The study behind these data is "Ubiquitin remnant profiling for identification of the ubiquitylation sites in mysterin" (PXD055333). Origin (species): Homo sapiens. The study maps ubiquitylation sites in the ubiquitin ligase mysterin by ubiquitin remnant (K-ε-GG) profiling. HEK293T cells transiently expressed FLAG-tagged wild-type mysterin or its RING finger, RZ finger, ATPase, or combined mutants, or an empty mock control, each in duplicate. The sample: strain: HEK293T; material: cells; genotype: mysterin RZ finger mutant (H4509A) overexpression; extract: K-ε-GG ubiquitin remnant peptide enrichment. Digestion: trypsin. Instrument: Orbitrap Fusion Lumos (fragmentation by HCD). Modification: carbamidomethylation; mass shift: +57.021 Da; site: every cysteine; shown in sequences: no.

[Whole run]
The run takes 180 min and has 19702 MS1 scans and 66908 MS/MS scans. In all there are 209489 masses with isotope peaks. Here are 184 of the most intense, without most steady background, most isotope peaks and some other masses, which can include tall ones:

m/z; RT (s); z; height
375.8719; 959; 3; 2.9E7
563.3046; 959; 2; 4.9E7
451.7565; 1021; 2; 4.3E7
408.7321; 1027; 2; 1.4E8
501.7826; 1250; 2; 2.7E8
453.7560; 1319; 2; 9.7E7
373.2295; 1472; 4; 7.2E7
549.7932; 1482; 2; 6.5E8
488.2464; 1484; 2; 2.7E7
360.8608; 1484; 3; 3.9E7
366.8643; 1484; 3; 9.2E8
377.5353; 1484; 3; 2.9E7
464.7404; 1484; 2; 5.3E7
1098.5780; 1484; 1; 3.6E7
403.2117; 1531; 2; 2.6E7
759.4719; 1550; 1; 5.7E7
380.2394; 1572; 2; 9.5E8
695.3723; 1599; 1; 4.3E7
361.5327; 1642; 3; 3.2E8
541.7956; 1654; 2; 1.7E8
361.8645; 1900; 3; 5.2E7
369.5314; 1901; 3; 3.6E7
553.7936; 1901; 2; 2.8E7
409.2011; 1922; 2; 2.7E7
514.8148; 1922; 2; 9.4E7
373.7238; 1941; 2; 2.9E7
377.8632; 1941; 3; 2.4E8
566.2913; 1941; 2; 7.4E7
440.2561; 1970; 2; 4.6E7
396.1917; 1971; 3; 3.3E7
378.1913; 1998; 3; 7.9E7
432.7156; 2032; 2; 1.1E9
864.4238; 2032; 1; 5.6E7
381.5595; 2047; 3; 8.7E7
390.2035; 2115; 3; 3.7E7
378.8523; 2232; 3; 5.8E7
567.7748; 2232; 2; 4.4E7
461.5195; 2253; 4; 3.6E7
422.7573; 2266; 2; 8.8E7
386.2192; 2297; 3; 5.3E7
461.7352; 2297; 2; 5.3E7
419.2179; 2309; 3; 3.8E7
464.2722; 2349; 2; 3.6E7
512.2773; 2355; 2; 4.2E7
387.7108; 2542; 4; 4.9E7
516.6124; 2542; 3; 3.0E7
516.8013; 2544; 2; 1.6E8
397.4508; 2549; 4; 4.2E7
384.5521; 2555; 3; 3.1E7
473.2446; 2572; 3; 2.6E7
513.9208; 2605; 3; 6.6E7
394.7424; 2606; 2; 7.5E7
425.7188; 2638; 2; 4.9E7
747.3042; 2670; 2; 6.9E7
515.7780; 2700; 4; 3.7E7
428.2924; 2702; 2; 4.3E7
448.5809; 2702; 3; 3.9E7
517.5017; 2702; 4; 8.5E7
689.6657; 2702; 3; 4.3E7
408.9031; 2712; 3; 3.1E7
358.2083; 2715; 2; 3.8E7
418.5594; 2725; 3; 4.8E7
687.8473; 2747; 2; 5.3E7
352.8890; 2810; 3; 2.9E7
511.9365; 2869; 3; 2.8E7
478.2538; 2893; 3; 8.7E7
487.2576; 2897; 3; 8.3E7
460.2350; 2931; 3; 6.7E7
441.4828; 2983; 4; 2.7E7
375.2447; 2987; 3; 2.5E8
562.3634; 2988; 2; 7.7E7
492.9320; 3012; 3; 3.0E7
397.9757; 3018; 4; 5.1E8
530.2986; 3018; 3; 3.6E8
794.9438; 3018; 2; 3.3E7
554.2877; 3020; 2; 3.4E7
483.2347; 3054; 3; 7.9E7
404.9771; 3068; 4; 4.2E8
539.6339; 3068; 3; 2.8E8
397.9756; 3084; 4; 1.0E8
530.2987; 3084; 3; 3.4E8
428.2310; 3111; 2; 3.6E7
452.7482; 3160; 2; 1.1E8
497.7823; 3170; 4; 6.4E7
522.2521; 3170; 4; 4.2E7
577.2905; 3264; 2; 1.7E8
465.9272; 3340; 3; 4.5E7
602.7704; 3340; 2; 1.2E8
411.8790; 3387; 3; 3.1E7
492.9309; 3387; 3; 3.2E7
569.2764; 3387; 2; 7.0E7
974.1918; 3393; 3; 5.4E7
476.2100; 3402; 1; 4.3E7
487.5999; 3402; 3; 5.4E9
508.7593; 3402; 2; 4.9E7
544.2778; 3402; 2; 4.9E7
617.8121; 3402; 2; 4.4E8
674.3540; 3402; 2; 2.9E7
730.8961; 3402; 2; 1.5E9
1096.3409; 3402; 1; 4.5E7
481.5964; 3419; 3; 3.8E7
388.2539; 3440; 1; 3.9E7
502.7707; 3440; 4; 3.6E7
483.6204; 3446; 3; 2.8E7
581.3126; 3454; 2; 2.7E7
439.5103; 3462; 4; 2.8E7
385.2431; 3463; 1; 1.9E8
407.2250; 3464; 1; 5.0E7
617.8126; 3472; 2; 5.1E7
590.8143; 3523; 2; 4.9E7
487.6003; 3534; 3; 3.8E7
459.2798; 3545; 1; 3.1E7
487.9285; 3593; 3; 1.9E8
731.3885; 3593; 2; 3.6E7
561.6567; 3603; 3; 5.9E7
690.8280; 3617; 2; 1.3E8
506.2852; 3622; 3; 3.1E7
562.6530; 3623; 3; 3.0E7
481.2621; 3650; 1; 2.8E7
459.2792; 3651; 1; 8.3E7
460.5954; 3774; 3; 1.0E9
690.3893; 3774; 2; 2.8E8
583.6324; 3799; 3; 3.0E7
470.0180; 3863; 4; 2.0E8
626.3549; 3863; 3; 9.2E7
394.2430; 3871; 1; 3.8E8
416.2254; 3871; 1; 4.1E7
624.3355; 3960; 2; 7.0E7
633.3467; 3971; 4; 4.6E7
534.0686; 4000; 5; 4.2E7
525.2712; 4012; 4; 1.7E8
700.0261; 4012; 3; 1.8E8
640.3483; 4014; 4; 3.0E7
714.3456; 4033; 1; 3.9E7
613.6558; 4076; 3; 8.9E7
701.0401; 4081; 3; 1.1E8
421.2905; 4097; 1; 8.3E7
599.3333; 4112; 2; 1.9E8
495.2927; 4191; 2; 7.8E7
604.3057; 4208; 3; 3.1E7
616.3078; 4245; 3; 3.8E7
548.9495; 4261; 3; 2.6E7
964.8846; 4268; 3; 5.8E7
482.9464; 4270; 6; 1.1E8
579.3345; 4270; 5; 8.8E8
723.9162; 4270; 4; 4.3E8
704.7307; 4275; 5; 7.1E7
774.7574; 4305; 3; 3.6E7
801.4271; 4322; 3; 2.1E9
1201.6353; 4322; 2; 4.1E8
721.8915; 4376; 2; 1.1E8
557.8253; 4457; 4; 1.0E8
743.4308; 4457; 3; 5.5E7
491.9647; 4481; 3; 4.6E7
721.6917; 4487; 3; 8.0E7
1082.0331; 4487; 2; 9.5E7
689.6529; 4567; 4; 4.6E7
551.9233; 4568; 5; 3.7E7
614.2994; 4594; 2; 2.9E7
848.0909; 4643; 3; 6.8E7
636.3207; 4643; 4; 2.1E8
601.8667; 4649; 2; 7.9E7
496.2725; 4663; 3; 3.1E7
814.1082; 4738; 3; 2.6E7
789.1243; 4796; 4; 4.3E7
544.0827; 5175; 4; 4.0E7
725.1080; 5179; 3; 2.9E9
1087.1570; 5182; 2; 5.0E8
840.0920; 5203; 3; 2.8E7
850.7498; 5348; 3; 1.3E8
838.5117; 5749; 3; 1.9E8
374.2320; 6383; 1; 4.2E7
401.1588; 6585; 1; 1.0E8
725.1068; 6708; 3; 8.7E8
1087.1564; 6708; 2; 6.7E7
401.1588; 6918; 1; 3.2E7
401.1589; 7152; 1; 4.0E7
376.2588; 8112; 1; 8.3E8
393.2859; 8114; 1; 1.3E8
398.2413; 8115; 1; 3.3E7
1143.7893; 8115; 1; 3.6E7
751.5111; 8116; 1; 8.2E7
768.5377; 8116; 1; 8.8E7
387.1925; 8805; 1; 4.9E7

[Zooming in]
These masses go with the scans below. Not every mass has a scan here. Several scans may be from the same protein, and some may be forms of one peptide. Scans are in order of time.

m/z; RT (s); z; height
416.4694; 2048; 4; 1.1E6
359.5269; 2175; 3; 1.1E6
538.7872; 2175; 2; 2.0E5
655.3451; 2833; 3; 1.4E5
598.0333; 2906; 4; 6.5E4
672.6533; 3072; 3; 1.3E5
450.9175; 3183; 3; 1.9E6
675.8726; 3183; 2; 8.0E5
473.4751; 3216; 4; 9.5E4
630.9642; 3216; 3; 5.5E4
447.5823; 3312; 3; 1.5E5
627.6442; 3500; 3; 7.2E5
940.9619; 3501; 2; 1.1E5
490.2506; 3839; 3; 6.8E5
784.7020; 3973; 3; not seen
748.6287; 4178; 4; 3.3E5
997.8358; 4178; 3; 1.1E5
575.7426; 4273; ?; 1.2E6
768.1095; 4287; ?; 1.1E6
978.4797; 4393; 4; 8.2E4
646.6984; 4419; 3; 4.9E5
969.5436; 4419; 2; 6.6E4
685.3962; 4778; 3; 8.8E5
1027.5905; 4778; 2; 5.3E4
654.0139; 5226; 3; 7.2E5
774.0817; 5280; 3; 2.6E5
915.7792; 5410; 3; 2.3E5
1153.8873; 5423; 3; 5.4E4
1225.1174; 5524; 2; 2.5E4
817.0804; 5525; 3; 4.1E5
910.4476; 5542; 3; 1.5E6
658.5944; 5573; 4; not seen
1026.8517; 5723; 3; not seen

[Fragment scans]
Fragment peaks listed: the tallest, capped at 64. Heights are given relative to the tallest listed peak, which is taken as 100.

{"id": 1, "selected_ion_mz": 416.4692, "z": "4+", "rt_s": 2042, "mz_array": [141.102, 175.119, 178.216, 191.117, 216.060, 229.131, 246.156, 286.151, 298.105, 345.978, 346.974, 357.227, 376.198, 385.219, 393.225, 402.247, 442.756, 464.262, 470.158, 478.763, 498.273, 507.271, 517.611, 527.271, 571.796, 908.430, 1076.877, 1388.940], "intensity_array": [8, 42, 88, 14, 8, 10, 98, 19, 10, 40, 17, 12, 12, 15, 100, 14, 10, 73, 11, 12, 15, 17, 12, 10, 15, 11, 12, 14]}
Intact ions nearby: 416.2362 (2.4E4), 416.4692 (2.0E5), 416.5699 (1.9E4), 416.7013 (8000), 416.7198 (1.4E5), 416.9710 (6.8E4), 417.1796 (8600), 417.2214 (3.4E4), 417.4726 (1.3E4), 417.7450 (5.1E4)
First choice: REVK[GG]KEEGEAFAR, 0.55 / REVKK[GG]EEGEAFAR, 0.45
Localization is not certain.
Protein: Ras-related protein Rab-2A (RAB2A, P61019)
Marked peaks for the first candidate: y1 at 175.119, y2-NH3 at 229.131, y2 at 246.156, b2 at 286.151, a3 at 357.227, y3-NH3 at 376.198, b3 at 385.219, y3 at 393.225, y4 at 464.262, b7^2 at 507.271, b8-NH3^2 at 527.271

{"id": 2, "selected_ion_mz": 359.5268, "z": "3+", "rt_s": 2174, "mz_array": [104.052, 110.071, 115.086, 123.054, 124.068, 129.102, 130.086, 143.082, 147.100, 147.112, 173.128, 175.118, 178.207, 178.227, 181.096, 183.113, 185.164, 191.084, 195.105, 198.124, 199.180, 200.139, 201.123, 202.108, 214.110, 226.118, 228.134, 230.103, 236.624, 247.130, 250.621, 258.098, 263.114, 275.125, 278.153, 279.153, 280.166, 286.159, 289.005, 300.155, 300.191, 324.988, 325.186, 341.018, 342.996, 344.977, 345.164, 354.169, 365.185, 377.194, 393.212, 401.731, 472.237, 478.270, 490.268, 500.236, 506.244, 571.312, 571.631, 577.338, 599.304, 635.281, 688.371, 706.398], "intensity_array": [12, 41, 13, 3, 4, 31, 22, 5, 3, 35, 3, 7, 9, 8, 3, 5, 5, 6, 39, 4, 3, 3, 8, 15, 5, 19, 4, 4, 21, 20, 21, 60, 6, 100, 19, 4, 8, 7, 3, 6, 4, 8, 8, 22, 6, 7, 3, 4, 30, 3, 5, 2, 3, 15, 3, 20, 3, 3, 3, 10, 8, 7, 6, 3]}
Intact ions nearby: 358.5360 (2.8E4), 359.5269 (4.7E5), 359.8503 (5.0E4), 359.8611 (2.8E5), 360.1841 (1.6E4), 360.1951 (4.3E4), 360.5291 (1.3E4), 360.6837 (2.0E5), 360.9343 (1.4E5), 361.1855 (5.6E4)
First choice: HHPQVLSMK, 0.99
Protein: Bifunctional purine biosynthesis protein ATIC (ATIC, P31939)
Marked peaks: imm(M) at 104.052, imm(H) at 110.071, y1-H2O at 129.102, y1-NH3 at 130.086, y1 at 147.112, internal LS-CO at 173.128, internal LS-H2O at 183.113, internal PQ-CO at 198.124, internal QV-CO at 200.139, internal LS at 201.123, internal PQ at 226.118, internal QV at 228.134, a2 at 247.130, b4^2 at 250.621, b2 at 275.125, y2 at 278.153, y5-H2O^2 at 280.166, b5^2 at 300.155, internal VLS at 300.191, internal PQV at 325.186, b3-H2O at 354.169, y3 at 365.185, y7-NH3^2 at 393.212, y7^2 at 401.731, a4 at 472.237, y4 at 478.270, b4 at 500.236, a5 at 571.312, y5 at 577.338, b5 at 599.304, y6-NH3 at 688.371

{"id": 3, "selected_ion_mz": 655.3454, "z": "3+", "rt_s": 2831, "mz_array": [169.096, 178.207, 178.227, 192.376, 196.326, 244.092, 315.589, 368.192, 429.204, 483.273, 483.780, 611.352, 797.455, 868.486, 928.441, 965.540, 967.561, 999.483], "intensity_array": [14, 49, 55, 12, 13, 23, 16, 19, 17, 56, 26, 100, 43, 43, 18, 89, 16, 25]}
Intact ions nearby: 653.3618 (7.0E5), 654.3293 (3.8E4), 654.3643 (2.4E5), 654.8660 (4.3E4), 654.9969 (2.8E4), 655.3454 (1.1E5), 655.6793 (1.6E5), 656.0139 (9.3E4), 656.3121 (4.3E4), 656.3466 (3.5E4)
First choice: DQTK[GG]AQAAAPASVPAQAPK, 0.90
Protein: Large ribosomal subunit protein eL29 (RPL29, P47914)
Marked peaks: internal AP at 169.096, b2 at 244.092, internal PAQA at 368.192, b7^2 at 429.204, y10^2 at 483.273, y6 at 611.352, y8 at 797.455, y9 at 868.486, b8 at 928.441, y10 at 965.540, b9 at 999.483

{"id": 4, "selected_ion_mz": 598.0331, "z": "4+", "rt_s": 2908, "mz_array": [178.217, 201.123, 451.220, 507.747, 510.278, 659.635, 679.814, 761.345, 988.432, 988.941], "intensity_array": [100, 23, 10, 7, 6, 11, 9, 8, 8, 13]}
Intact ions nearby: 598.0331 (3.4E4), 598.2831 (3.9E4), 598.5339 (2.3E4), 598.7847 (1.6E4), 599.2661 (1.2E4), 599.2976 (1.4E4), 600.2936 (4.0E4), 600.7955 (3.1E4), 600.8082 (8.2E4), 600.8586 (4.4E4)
First choice: DIGKPEVEYDCDNLQHSK[GG]K, 0.50
Protein: E3 ubiquitin-protein ligase TRIM33 (TRIM33, Q9UPN9), if the peptide is right
Marked peaks: a2 at 201.123, b9-NH3^2 at 507.747, y10^2 at 679.814, y11^2 at 761.345, y15^2 at 988.432, y15^2 M+1 at 988.941

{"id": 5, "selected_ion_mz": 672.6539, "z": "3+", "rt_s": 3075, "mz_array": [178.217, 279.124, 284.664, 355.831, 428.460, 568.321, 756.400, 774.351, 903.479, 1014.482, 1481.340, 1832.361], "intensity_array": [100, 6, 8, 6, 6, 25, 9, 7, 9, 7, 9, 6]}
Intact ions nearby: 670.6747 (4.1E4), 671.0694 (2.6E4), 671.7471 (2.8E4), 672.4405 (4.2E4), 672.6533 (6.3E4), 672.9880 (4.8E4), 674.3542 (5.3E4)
First choice: YSEEQK[GG]AYFSTPPAQR, 0.60
Protein: Cyanocobalamin reductase / alkylcobalamin dealkylase (MMACHC, Q9Y4U1), if the peptide is right
Marked peaks: y5^2 at 284.664, y5 at 568.321, y7 at 756.400, y8 at 903.479

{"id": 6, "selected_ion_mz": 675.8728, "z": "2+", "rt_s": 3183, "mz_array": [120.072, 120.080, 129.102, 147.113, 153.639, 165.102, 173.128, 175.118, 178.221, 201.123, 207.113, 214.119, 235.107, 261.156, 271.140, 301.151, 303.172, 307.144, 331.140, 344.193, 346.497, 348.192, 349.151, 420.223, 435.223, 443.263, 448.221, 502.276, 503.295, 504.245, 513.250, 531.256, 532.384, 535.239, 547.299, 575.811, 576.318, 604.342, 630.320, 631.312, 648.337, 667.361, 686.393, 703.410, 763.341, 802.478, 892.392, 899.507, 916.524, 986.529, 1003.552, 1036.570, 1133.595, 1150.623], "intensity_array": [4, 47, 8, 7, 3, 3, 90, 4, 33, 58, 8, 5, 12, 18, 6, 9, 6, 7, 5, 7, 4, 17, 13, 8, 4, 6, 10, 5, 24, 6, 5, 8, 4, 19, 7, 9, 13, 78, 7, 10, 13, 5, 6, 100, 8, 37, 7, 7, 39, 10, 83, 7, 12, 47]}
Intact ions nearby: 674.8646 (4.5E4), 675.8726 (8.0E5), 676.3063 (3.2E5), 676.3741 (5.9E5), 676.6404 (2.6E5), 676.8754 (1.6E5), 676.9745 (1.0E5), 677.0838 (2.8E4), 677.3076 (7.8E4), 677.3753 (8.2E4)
First choice: SLFSNVVTK[GG]NK, 0.99
Protein: Bifunctional purine biosynthesis protein ATIC (ATIC, P31939)
Marked peaks: imm(F) at 120.080, y1-H2O at 129.102, y1 at 147.113, a2 at 173.128, b2 at 201.123, internal FS-CO at 207.113, internal NV at 214.119, internal FS at 235.107, y2 at 261.156, internal SNV at 301.151, internal FSN-H2O at 331.140, internal TK[GG] at 344.193, b3 at 348.192, internal FSN at 349.151, b4 at 435.223, internal VTK[GG] at 443.263, internal FSNV at 448.221, y8^2 at 502.276, y3 at 503.295, b5-H2O at 531.256, y9^2 at 575.811, y4 at 604.342, b6-H2O at 630.320, b6-NH3 at 631.312, b6 at 648.337, prec-NH3^2 at 667.361, y5 at 703.410, y6 at 802.478, y7 at 916.524, y8-NH3 at 986.529, y8 at 1003.552, y9-NH3 at 1133.595, y9 at 1150.623

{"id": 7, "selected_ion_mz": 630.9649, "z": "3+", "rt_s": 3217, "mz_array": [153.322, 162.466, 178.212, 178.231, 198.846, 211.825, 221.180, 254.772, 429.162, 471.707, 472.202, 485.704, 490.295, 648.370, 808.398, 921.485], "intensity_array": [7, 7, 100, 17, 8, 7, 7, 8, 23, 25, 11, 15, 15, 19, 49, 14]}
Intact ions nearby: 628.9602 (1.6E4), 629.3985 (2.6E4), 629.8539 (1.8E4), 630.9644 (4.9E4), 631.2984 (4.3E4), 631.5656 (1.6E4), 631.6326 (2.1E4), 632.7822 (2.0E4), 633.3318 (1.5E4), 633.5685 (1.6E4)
First choice: MGAHYHCIICSATITR, 0.90
Protein: tRNA (guanine(27)-N(2))-dimethyltransferase (TRMT1L, Q7Z2T5)
Marked peaks: b7^2 at 429.162, b8^2 at 485.704, y4 at 490.295, y6 at 648.370, y7 at 808.398, y8 at 921.485

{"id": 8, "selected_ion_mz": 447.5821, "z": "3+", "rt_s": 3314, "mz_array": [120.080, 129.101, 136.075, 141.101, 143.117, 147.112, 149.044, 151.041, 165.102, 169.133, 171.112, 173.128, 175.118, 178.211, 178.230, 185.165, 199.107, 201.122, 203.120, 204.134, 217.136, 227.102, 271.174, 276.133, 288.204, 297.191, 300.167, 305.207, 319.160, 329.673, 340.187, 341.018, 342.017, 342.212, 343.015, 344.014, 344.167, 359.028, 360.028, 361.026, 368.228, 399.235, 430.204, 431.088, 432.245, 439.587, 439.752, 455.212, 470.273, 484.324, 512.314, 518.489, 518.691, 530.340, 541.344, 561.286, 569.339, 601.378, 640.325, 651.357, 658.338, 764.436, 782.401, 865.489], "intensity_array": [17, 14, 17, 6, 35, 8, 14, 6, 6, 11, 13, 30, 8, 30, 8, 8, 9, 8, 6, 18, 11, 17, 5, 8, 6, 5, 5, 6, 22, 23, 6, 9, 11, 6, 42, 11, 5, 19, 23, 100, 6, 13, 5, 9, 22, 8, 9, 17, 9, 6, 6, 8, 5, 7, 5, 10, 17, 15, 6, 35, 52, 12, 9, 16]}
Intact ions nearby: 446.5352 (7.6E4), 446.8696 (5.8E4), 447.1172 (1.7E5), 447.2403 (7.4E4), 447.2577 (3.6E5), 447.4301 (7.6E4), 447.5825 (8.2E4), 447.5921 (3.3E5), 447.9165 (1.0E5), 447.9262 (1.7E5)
First choice: TVFQTYAK[GG]LR, 0.95
Protein: Unhealthy ribosome biogenesis protein 2 homolog (URB2, Q14146)
Marked peaks: imm(F) at 120.080, imm(Y) at 136.075, a2 at 173.128, y1 at 175.118, b2 at 201.122, y2-NH3 at 271.174, y2 at 288.204, y3 at 530.340, y4 at 601.378, y5 at 764.436, y6 at 865.489

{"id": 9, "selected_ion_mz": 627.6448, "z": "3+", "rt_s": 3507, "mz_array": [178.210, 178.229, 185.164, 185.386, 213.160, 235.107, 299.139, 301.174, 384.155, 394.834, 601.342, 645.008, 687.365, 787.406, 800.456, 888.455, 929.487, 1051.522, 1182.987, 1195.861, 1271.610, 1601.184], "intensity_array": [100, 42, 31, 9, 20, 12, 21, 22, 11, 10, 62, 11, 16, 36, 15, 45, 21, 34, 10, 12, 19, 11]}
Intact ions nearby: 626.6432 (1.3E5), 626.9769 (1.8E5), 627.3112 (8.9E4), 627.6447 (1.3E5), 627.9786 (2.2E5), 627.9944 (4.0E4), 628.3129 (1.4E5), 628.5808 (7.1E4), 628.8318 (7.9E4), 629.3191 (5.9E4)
First choice: VLYAYGYYTGEPSK[GG]R, 0.90
Protein: Glutathione S-transferase 3, mitochondrial (MGST3, O14880)
Marked peaks: a2 at 185.164, b2 at 213.160, internal YA at 235.107, y4^2 at 301.174, internal YGY at 384.155, y4 at 601.342, y6 at 787.406, y7 at 888.455, y8 at 1051.522, y10 at 1271.610

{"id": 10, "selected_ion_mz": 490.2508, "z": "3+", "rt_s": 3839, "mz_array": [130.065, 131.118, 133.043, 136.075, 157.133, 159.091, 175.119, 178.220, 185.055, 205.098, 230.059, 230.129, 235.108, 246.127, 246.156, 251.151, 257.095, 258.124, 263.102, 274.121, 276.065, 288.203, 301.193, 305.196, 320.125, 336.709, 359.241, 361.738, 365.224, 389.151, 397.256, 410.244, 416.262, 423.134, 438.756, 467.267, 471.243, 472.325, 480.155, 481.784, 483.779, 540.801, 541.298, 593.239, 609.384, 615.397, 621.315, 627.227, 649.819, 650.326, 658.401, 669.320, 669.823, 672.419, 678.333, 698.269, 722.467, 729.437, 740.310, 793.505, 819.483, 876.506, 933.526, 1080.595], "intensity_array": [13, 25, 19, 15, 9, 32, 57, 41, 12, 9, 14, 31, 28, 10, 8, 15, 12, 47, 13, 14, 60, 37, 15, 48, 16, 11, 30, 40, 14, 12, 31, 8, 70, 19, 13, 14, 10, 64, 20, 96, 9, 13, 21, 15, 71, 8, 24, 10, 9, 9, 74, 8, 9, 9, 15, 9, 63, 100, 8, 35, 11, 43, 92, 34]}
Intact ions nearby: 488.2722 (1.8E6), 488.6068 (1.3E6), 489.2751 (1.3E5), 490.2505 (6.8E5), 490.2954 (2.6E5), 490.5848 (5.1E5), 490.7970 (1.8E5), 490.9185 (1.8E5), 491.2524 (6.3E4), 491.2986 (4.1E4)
First choice: ICDFGFAK[GG]QLR, 0.99
Protein: Ribosomal protein S6 kinase alpha-1 (RPS6KA1, Q15418) (or a close relative)
Marked peaks: imm(C(cam)) at 133.043, y1 at 175.119, a2 at 246.127, b2 at 274.121, y2 at 288.203, internal DFG at 320.125, y5^2 at 365.224, b3 at 389.151, y3 at 416.262, internal CDF at 423.134, y6^2 at 438.756, y7^2 at 467.267, internal CDFG at 480.155, y8^2 at 540.801, b5 at 593.239, y4 at 658.401, y10-H2O^2 at 669.320, y10-NH3^2 at 669.823, y10^2 at 678.333, y5 at 729.437, b6 at 740.310, y6 at 876.506, y7 at 933.526, y8 at 1080.595

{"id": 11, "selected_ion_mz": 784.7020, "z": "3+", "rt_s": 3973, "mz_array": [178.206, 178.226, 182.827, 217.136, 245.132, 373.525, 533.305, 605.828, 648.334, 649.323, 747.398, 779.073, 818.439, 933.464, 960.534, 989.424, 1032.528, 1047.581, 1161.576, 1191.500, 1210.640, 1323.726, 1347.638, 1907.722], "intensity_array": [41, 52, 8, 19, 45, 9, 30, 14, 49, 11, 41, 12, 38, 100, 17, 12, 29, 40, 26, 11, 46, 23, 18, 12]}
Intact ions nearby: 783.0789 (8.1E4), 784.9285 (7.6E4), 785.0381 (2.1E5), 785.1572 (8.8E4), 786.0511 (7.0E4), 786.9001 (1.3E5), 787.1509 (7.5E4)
First choice: QEESK[GG]AAFGEEVDAVDTGISR, 0.90
Protein: DNA fragmentation factor subunit alpha (DFFA, O00273)
Marked peaks: y5 at 533.305, y6 at 648.334, y7 at 747.398, y8 at 818.439, y9 at 933.464, b18^2 at 989.424, y10 at 1032.528, y11 at 1161.576, y13 at 1347.638

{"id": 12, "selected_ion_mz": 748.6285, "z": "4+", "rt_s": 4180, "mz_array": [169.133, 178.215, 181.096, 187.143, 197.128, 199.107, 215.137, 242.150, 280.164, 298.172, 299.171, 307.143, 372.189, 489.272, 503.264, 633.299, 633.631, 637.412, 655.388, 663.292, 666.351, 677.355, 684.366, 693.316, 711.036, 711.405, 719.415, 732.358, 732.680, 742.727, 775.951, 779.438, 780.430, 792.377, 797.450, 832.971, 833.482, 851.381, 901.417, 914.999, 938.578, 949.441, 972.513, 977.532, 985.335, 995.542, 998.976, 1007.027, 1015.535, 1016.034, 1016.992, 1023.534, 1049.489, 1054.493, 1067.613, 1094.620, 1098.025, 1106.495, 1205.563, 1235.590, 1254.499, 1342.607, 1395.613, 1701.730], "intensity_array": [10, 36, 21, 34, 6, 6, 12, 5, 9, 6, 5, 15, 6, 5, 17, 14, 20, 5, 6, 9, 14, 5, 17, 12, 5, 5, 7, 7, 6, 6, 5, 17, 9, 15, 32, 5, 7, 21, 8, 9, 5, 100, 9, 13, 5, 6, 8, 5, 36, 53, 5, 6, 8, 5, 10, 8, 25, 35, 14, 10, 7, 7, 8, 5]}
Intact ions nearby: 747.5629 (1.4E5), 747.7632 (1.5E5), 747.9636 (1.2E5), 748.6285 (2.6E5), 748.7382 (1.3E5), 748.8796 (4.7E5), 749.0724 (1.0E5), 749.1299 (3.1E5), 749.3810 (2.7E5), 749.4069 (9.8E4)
First choice: EK[GG]IQALPTVPVTEEHVGSGLECPVCK, 0.99
Protein: E3 ubiquitin-protein ligase RNF126 (RNF126, Q9BV68)
Marked peaks: internal VP-CO at 169.133, internal PT-H2O at 181.096, internal VP at 197.128, internal PT at 199.107, internal IQ at 242.150, y2 at 307.143, b2 at 372.189, b8-H2O^2 at 489.272, y4 at 503.264, y17^3 at 633.299, y17^3 M+1 at 633.631, y5 at 663.292, b5-H2O at 666.351, b18^3 at 677.355, b5 at 684.366, internal PVTEEH at 693.316, y20^3 at 732.358, b6-H2O at 779.438, b6-NH3 at 780.430, b6 at 797.450, y15^2 at 851.381, y17^2 at 949.441, b8-H2O at 977.532, b8 at 995.542, y18^2 at 998.976, b18^2 at 1015.535, b18^2 M+1 at 1016.034, b9 at 1094.620, y20^2 at 1098.025, y10 at 1106.495, y11 at 1205.563

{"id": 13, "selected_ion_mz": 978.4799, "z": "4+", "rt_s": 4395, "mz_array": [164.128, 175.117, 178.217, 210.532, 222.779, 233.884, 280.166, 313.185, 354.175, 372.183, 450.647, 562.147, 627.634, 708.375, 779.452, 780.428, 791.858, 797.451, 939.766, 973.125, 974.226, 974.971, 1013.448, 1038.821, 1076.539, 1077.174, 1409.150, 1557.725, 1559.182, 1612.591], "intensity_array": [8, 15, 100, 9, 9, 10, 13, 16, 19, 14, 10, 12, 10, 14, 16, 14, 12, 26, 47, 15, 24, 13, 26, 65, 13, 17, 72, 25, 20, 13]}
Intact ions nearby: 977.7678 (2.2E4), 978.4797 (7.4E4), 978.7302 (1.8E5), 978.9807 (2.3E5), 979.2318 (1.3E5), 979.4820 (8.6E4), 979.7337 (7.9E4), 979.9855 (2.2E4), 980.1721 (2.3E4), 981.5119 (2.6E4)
Against scan 12, this peptide measures about 919.41 Da heavier. The peaks in common include that scan's b2 and b6. Moved by the same mass, divided by the ion's charge: scan 12's y17^2 to 1409.150 (y25^2 here), y17^3 to 939.766 (y25^3 here), y20^2 to 1557.725 (y28^2 here), y20^3 to 1038.821 (y28^3 here).
First choice: EK[GG]IQALPTVPVTEEHVGSGLECPVCKDDYALGER, 0.60
Protein: E3 ubiquitin-protein ligase RNF126 (RNF126, Q9BV68), if the peptide is right
Marked peaks: y1 at 175.117, internal IQA at 313.185, b2-H2O at 354.175, b2 at 372.183, y6 at 708.375, b6-H2O at 779.452, b6-NH3 at 780.428, y13^2 at 791.858, b6 at 797.451, y25^3 at 939.766, prec-NH3^4 at 974.226, y18^2 at 1013.448, y28^3 at 1038.821, y25^2 at 1409.150, y28^2 at 1557.725

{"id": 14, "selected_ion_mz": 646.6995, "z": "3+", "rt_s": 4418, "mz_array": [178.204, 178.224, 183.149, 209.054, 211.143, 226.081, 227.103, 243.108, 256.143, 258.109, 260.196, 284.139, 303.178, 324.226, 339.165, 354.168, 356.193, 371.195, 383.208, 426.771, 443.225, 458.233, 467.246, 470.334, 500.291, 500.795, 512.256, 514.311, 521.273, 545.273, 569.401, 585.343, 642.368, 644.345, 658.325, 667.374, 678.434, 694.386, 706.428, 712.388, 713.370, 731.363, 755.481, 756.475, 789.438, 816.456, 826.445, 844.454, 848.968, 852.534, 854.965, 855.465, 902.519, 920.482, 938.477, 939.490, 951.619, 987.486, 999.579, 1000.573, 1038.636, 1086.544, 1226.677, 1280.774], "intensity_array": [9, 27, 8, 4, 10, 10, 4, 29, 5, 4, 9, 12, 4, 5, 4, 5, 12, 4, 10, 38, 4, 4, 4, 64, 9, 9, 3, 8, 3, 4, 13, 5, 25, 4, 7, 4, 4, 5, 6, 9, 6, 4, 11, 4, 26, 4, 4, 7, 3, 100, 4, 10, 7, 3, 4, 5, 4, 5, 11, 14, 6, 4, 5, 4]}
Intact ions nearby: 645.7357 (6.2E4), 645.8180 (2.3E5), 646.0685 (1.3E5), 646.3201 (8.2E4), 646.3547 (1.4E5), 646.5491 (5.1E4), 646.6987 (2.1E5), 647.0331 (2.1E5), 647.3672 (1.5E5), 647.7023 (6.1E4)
First choice: NQLSSQK[GG]SVPWVPILK, 0.99
Protein: Sialin (SLC17A5, Q9NRA2)
Marked peaks: internal PI-CO at 183.149, internal PI at 211.143, b2-NH3 at 226.081, b2 at 243.108, internal PW-CO at 256.143, y2 at 260.196, internal PW at 284.139, internal PIL at 324.226, b3-NH3 at 339.165, b3 at 356.193, internal VPW at 383.208, y7^2 at 426.771, b4 at 443.225, internal SQK[GG] at 458.233, y4 at 470.334, y5 at 569.401, internal PWVPIL at 706.428, y6 at 755.481, y7 at 852.534, b8 at 987.486, y9 at 1038.636, b9 at 1086.544, y10 at 1280.774

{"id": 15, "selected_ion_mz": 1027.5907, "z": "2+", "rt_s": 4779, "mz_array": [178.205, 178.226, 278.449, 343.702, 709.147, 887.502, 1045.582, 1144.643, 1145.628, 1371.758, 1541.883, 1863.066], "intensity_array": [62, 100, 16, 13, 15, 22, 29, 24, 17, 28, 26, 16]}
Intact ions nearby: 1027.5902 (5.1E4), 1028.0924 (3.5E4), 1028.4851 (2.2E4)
First choice: NLTALGLNLVASGGTAK[GG]ALR, 0.90
Protein: Bifunctional purine biosynthesis protein ATIC (ATIC, P31939)
Marked peaks: y8 at 887.502, y10 at 1045.582, y11 at 1144.643, y13 at 1371.758, y15 at 1541.883, b19-NH3 at 1863.066

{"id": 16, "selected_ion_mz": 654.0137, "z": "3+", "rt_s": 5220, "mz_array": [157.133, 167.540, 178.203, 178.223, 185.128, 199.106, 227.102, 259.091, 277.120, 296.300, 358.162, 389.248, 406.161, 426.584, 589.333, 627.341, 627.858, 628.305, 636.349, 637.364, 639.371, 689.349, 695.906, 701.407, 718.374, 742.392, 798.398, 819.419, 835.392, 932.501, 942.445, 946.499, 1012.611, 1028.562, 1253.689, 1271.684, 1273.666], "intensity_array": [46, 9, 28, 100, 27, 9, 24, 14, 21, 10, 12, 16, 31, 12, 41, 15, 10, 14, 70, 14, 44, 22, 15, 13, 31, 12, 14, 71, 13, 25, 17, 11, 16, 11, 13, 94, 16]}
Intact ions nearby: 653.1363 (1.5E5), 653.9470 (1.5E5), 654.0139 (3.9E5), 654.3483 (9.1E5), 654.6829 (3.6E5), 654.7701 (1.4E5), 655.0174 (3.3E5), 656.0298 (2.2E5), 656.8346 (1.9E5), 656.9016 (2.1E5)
First choice: ALFEEVPELLTEAEK[GG]K, 0.85 / ALFEEVPELLTEAEKK[GG], 0.05
Localization is not certain.
Protein: Bifunctional purine biosynthesis protein ATIC (ATIC, P31939)
Marked peaks for the first candidate: a2 at 157.133, b2 at 185.128, internal PE-CO at 199.106, internal PE at 227.102, internal EE at 259.091, internal FE at 277.120, internal EEV at 358.162, y2 at 389.248, internal FEE at 406.161, y4 at 589.333, y10-H2O^2 at 627.341, y10^2 at 636.349, b6 at 689.349, y5 at 718.374, y6 at 819.419, y7 at 932.501, y8-NH3 at 1028.562, y10-H2O at 1253.689, y10 at 1271.684

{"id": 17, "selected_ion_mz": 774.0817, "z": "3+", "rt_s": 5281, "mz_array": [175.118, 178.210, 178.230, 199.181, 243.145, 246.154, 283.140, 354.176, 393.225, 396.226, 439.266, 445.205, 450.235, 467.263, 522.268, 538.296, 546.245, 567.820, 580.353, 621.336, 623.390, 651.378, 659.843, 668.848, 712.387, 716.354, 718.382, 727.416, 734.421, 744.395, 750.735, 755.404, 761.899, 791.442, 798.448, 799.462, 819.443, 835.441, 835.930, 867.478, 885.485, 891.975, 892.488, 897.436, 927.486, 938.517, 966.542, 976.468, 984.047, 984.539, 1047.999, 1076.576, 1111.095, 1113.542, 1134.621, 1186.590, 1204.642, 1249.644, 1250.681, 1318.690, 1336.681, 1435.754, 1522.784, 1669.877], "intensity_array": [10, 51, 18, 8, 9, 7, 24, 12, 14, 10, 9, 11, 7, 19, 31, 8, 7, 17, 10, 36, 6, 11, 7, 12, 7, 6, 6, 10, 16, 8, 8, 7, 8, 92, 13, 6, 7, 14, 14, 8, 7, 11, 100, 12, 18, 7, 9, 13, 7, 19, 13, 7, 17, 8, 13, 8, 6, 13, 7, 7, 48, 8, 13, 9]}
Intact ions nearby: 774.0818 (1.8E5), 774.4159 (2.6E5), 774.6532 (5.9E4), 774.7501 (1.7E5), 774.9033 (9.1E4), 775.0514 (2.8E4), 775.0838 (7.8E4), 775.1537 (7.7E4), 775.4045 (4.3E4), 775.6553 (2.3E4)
First choice: APGQLALFSVSDK[GG]TGLVEFAR, 0.99
Protein: Bifunctional purine biosynthesis protein ATIC (ATIC, P31939)
Marked peaks: y1 at 175.118, y2 at 246.154, internal PGQ at 283.140, b4 at 354.176, y3 at 393.225, y7^2 at 396.226, a5 at 439.266, internal SDK[GG] at 445.205, b5-NH3 at 450.235, b5 at 467.263, y4 at 522.268, b6 at 538.296, y9^2 at 567.820, y5 at 621.336, a7 at 623.390, b7 at 651.378, y11-H2O^2 at 659.843, y11^2 at 668.848, y12^2 at 718.382, y6 at 734.421, y13^2 at 761.899, y7 at 791.442, b8 at 798.448, y14^2 at 835.441, b9-H2O at 867.478, b9 at 885.485, y15^2 at 891.975, y8 at 892.488, y16^2 at 927.486, b10-H2O at 966.542, y17^2 at 984.047, b10 at 984.539, y19^2 at 1076.576, y9 at 1134.621, b12 at 1186.590, y10 at 1249.644, y11-H2O at 1318.690, y11 at 1336.681, y12 at 1435.754, y13 at 1522.784, y14 at 1669.877

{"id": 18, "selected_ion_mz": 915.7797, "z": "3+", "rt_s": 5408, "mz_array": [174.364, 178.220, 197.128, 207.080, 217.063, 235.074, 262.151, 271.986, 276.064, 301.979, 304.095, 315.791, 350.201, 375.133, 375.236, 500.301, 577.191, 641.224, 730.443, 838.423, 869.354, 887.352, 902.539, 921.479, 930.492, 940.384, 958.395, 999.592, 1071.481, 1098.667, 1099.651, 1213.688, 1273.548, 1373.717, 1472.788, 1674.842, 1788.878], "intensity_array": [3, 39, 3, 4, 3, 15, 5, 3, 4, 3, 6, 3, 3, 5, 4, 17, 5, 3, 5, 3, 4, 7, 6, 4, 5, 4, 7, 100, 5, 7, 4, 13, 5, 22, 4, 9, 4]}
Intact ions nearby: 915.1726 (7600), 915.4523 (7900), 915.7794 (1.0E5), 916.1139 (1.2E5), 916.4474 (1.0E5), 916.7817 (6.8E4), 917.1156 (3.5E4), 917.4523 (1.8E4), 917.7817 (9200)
First choice: M[Oxidation]SSFGDFVALSDVCDVPTAK[GG]IISR, 0.99
Protein: Bifunctional purine biosynthesis protein ATIC (ATIC, P31939)
Marked peaks: internal VP at 197.128, a2 at 207.080, b2-H2O at 217.063, b2 at 235.074, y2 at 262.151, internal CD at 276.064, b3-H2O at 304.095, internal DVC at 375.133, y3 at 375.236, y8^2 at 500.301, b6 at 641.224, b8-H2O at 869.354, b8 at 887.352, y7 at 902.539, y16-NH3^2 at 921.479, b9-H2O at 940.384, b9 at 958.395, y8 at 999.592, b10 at 1071.481, y9 at 1098.667, y10 at 1213.688, b12 at 1273.548, y11 at 1373.717, y12 at 1472.788, y14 at 1674.842

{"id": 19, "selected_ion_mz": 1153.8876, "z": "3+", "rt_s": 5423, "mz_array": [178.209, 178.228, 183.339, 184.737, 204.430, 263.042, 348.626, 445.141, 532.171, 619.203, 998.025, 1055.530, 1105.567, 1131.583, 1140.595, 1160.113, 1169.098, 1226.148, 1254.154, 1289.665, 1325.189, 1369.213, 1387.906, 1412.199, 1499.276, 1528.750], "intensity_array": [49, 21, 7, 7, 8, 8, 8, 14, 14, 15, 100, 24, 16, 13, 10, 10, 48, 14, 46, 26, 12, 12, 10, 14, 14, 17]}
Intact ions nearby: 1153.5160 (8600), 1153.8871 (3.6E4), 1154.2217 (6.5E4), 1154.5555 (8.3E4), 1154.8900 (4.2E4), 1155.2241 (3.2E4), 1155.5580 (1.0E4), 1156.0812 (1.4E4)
First choice: [Acetyl]-MDSSSSSSAAGLGAVDPQLQHFIEVETQK[GG]QR, 0.90
Protein: Mitochondrial import inner membrane translocase subunit Tim8 A (TIMM8A, O60220)
Marked peaks: b4-H2O at 445.141, b5-H2O at 532.171, b6-H2O at 619.203, y15^2 at 998.025, y16^2 at 1055.530, y8 at 1131.583, y18^2 at 1140.595, y19-H2O^2 at 1160.113, y19^2 at 1169.098, y21^2 at 1254.154, y22^2 at 1289.665, y23^2 at 1325.189, y25^2 at 1412.199, y27^2 at 1499.276

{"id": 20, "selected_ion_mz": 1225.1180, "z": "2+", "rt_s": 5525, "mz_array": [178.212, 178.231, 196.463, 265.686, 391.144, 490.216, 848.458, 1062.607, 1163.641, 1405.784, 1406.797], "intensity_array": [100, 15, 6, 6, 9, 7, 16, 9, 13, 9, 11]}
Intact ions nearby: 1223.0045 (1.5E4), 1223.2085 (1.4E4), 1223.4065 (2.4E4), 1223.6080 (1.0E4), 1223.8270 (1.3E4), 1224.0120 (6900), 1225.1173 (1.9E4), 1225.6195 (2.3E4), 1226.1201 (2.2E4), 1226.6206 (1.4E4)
First choice: VCMVYDLYK[GG]TLTPISAAYAR, 0.90
Protein: Bifunctional purine biosynthesis protein ATIC (ATIC, P31939)
Marked peaks: b3 at 391.144, b4 at 490.216, y8 at 848.458, y10 at 1062.607, y11 at 1163.641, y12 at 1405.784, y12 M+1 at 1406.797

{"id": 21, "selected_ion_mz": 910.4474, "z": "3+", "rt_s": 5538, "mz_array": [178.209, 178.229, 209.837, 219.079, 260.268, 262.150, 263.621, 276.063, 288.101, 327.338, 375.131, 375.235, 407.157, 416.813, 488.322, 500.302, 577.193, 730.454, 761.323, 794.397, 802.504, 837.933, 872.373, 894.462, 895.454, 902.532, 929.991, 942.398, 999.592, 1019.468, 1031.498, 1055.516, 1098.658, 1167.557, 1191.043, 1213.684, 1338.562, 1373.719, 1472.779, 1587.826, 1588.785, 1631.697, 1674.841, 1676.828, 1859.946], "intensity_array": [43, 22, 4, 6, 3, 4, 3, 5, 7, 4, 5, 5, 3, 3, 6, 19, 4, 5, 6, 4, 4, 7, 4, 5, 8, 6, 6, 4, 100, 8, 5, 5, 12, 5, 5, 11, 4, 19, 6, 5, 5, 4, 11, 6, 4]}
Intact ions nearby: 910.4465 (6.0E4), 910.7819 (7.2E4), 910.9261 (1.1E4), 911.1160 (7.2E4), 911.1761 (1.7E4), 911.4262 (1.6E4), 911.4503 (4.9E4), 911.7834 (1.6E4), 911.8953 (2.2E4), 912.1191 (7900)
Against scan 18, the neutral mass is about 16.00 Da lighter. Recurring here: that scan's y7, y8, y8^2, y9, y10, y11, y12 and y14. Moved by the same mass: that scan's b2 to 219.079, b9 to 942.398.
First choice: MSSFGDFVALSDVCDVPTAK[GG]IISR, 0.99
Protein: Bifunctional purine biosynthesis protein ATIC (ATIC, P31939)
Marked peaks: b2 at 219.079, y2 at 262.150, internal CD at 276.063, b3-H2O at 288.101, internal DVC at 375.131, y3 at 375.235, internal SFGD at 407.157, y4 at 488.322, y8^2 at 500.302, y5 at 730.454, y13^2 at 794.397, y14^2 at 837.933, y15^2 at 894.462, y7 at 902.532, y16^2 at 929.991, b9 at 942.398, y8 at 999.592, y9 at 1098.658, y10 at 1213.684, y11 at 1373.719, y12 at 1472.779, y13 at 1587.826, y14 at 1674.841

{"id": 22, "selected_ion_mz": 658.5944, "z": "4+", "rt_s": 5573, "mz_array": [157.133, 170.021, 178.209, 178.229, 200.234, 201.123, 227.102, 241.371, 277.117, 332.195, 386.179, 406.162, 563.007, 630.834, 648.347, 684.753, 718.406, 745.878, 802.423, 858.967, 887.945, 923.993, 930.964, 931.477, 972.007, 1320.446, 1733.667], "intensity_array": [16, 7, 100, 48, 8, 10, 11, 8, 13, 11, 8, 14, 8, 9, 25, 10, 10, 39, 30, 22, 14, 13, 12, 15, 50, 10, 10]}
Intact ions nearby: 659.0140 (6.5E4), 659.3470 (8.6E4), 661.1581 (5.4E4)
First choice: ALFEEVPELLTEAEK[GG]KEWVEK, 0.30 / ALFEEVPELLTEAEKKEWVEK[GG], 0.30 / ALFEEVPELLTEAEKK[GG]EWVEK, 0.30
Localization is not certain.
Protein: Bifunctional purine biosynthesis protein ATIC (ATIC, P31939)
Marked peaks for the first candidate: a2 at 157.133, b3 at 332.195, internal FEE at 406.162, y9^2 at 630.834, y15^3 at 648.347, y11^2 at 745.878, y12^2 at 802.423, y13^2 at 858.967, y15^2 at 972.007

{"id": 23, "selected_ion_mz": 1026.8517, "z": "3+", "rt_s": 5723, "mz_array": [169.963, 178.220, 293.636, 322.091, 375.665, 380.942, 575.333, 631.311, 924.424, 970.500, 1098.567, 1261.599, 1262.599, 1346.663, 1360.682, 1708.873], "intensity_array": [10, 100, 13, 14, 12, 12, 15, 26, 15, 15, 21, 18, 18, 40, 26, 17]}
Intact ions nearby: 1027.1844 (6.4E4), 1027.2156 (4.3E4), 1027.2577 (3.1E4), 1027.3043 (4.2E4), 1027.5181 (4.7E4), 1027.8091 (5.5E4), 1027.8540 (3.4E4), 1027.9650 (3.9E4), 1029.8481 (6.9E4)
First choice: RAEISNAIDQYVTGTIGEDEDLIK[GG]WK, 0.55
Protein: Bifunctional purine biosynthesis protein ATIC (ATIC, P31939), if the peptide is right
Marked peaks: y3 at 575.333, b11^2 at 631.311, b9 at 970.500, b10 at 1098.567, b11 at 1261.599, b11 M+1 at 1262.599, y10 at 1346.663, b12 at 1360.682

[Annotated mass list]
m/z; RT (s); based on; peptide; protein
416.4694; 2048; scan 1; REVK[GG]KEEGEAFAR (site uncertain); RAB2A
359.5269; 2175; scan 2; HHPQVLSMK; ATIC
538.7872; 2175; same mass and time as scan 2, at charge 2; HHPQVLSMK; ATIC
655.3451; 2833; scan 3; DQTK[GG]AQAAAPASVPAQAPK; RPL29
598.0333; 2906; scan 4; DIGKPEVEYDCDNLQHSK[GG]K (uncertain); TRIM33, if the peptide is right
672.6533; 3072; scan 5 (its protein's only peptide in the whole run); YSEEQK[GG]AYFSTPPAQR (uncertain); MMACHC, if the peptide is right (rests on one peptide)
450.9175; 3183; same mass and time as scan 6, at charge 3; SLFSNVVTK[GG]NK; ATIC
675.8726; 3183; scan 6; SLFSNVVTK[GG]NK; ATIC
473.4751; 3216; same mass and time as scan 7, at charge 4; MGAHYHCIICSATITR; TRMT1L
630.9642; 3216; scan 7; MGAHYHCIICSATITR; TRMT1L
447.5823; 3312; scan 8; TVFQTYAK[GG]LR; URB2
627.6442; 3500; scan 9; VLYAYGYYTGEPSK[GG]R; MGST3
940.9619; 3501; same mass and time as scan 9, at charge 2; VLYAYGYYTGEPSK[GG]R; MGST3
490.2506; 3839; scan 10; ICDFGFAK[GG]QLR; RPS6KA1 (or a close relative)
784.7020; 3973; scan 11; QEESK[GG]AAFGEEVDAVDTGISR; DFFA
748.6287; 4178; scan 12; EK[GG]IQALPTVPVTEEHVGSGLECPVCK; RNF126
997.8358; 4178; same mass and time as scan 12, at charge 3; EK[GG]IQALPTVPVTEEHVGSGLECPVCK; RNF126
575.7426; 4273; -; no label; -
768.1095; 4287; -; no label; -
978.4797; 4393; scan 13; EK[GG]IQALPTVPVTEEHVGSGLECPVCKDDYALGER (uncertain); RNF126, if the peptide is right
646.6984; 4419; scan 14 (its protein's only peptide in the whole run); NQLSSQK[GG]SVPWVPILK; SLC17A5 (rests on one peptide)
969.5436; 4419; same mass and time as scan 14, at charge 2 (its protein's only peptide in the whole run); NQLSSQK[GG]SVPWVPILK; SLC17A5 (rests on one peptide)
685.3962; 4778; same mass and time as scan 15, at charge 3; NLTALGLNLVASGGTAK[GG]ALR; ATIC
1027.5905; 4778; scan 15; NLTALGLNLVASGGTAK[GG]ALR; ATIC
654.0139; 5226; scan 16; ALFEEVPELLTEAEK[GG]K (site uncertain); ATIC
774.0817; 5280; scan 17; APGQLALFSVSDK[GG]TGLVEFAR; ATIC
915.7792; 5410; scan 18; M[Oxidation]SSFGDFVALSDVCDVPTAK[GG]IISR; ATIC
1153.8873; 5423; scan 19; [Acetyl]-MDSSSSSSAAGLGAVDPQLQHFIEVETQK[GG]QR; TIMM8A
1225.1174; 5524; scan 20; VCMVYDLYK[GG]TLTPISAAYAR; ATIC
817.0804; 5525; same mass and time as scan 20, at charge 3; VCMVYDLYK[GG]TLTPISAAYAR; ATIC
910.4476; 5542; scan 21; MSSFGDFVALSDVCDVPTAK[GG]IISR; ATIC
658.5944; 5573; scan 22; ALFEEVPELLTEAEK[GG]KEWVEK (site uncertain); ATIC
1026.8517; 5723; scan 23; RAEISNAIDQYVTGTIGEDEDLIK[GG]WK (uncertain); ATIC, if the peptide is right

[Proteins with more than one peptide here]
- Scans 2, 6, 15, 16, 17, 18, 20, 21 and 22: 8 peptides of Bifunctional purine biosynthesis protein ATIC (ATIC, P31939). These scans cover residues 2-42, 286-305, 312-335, 398-408, 469-477 and 510-530 of its 592 residues. Scan 23 may belong here too.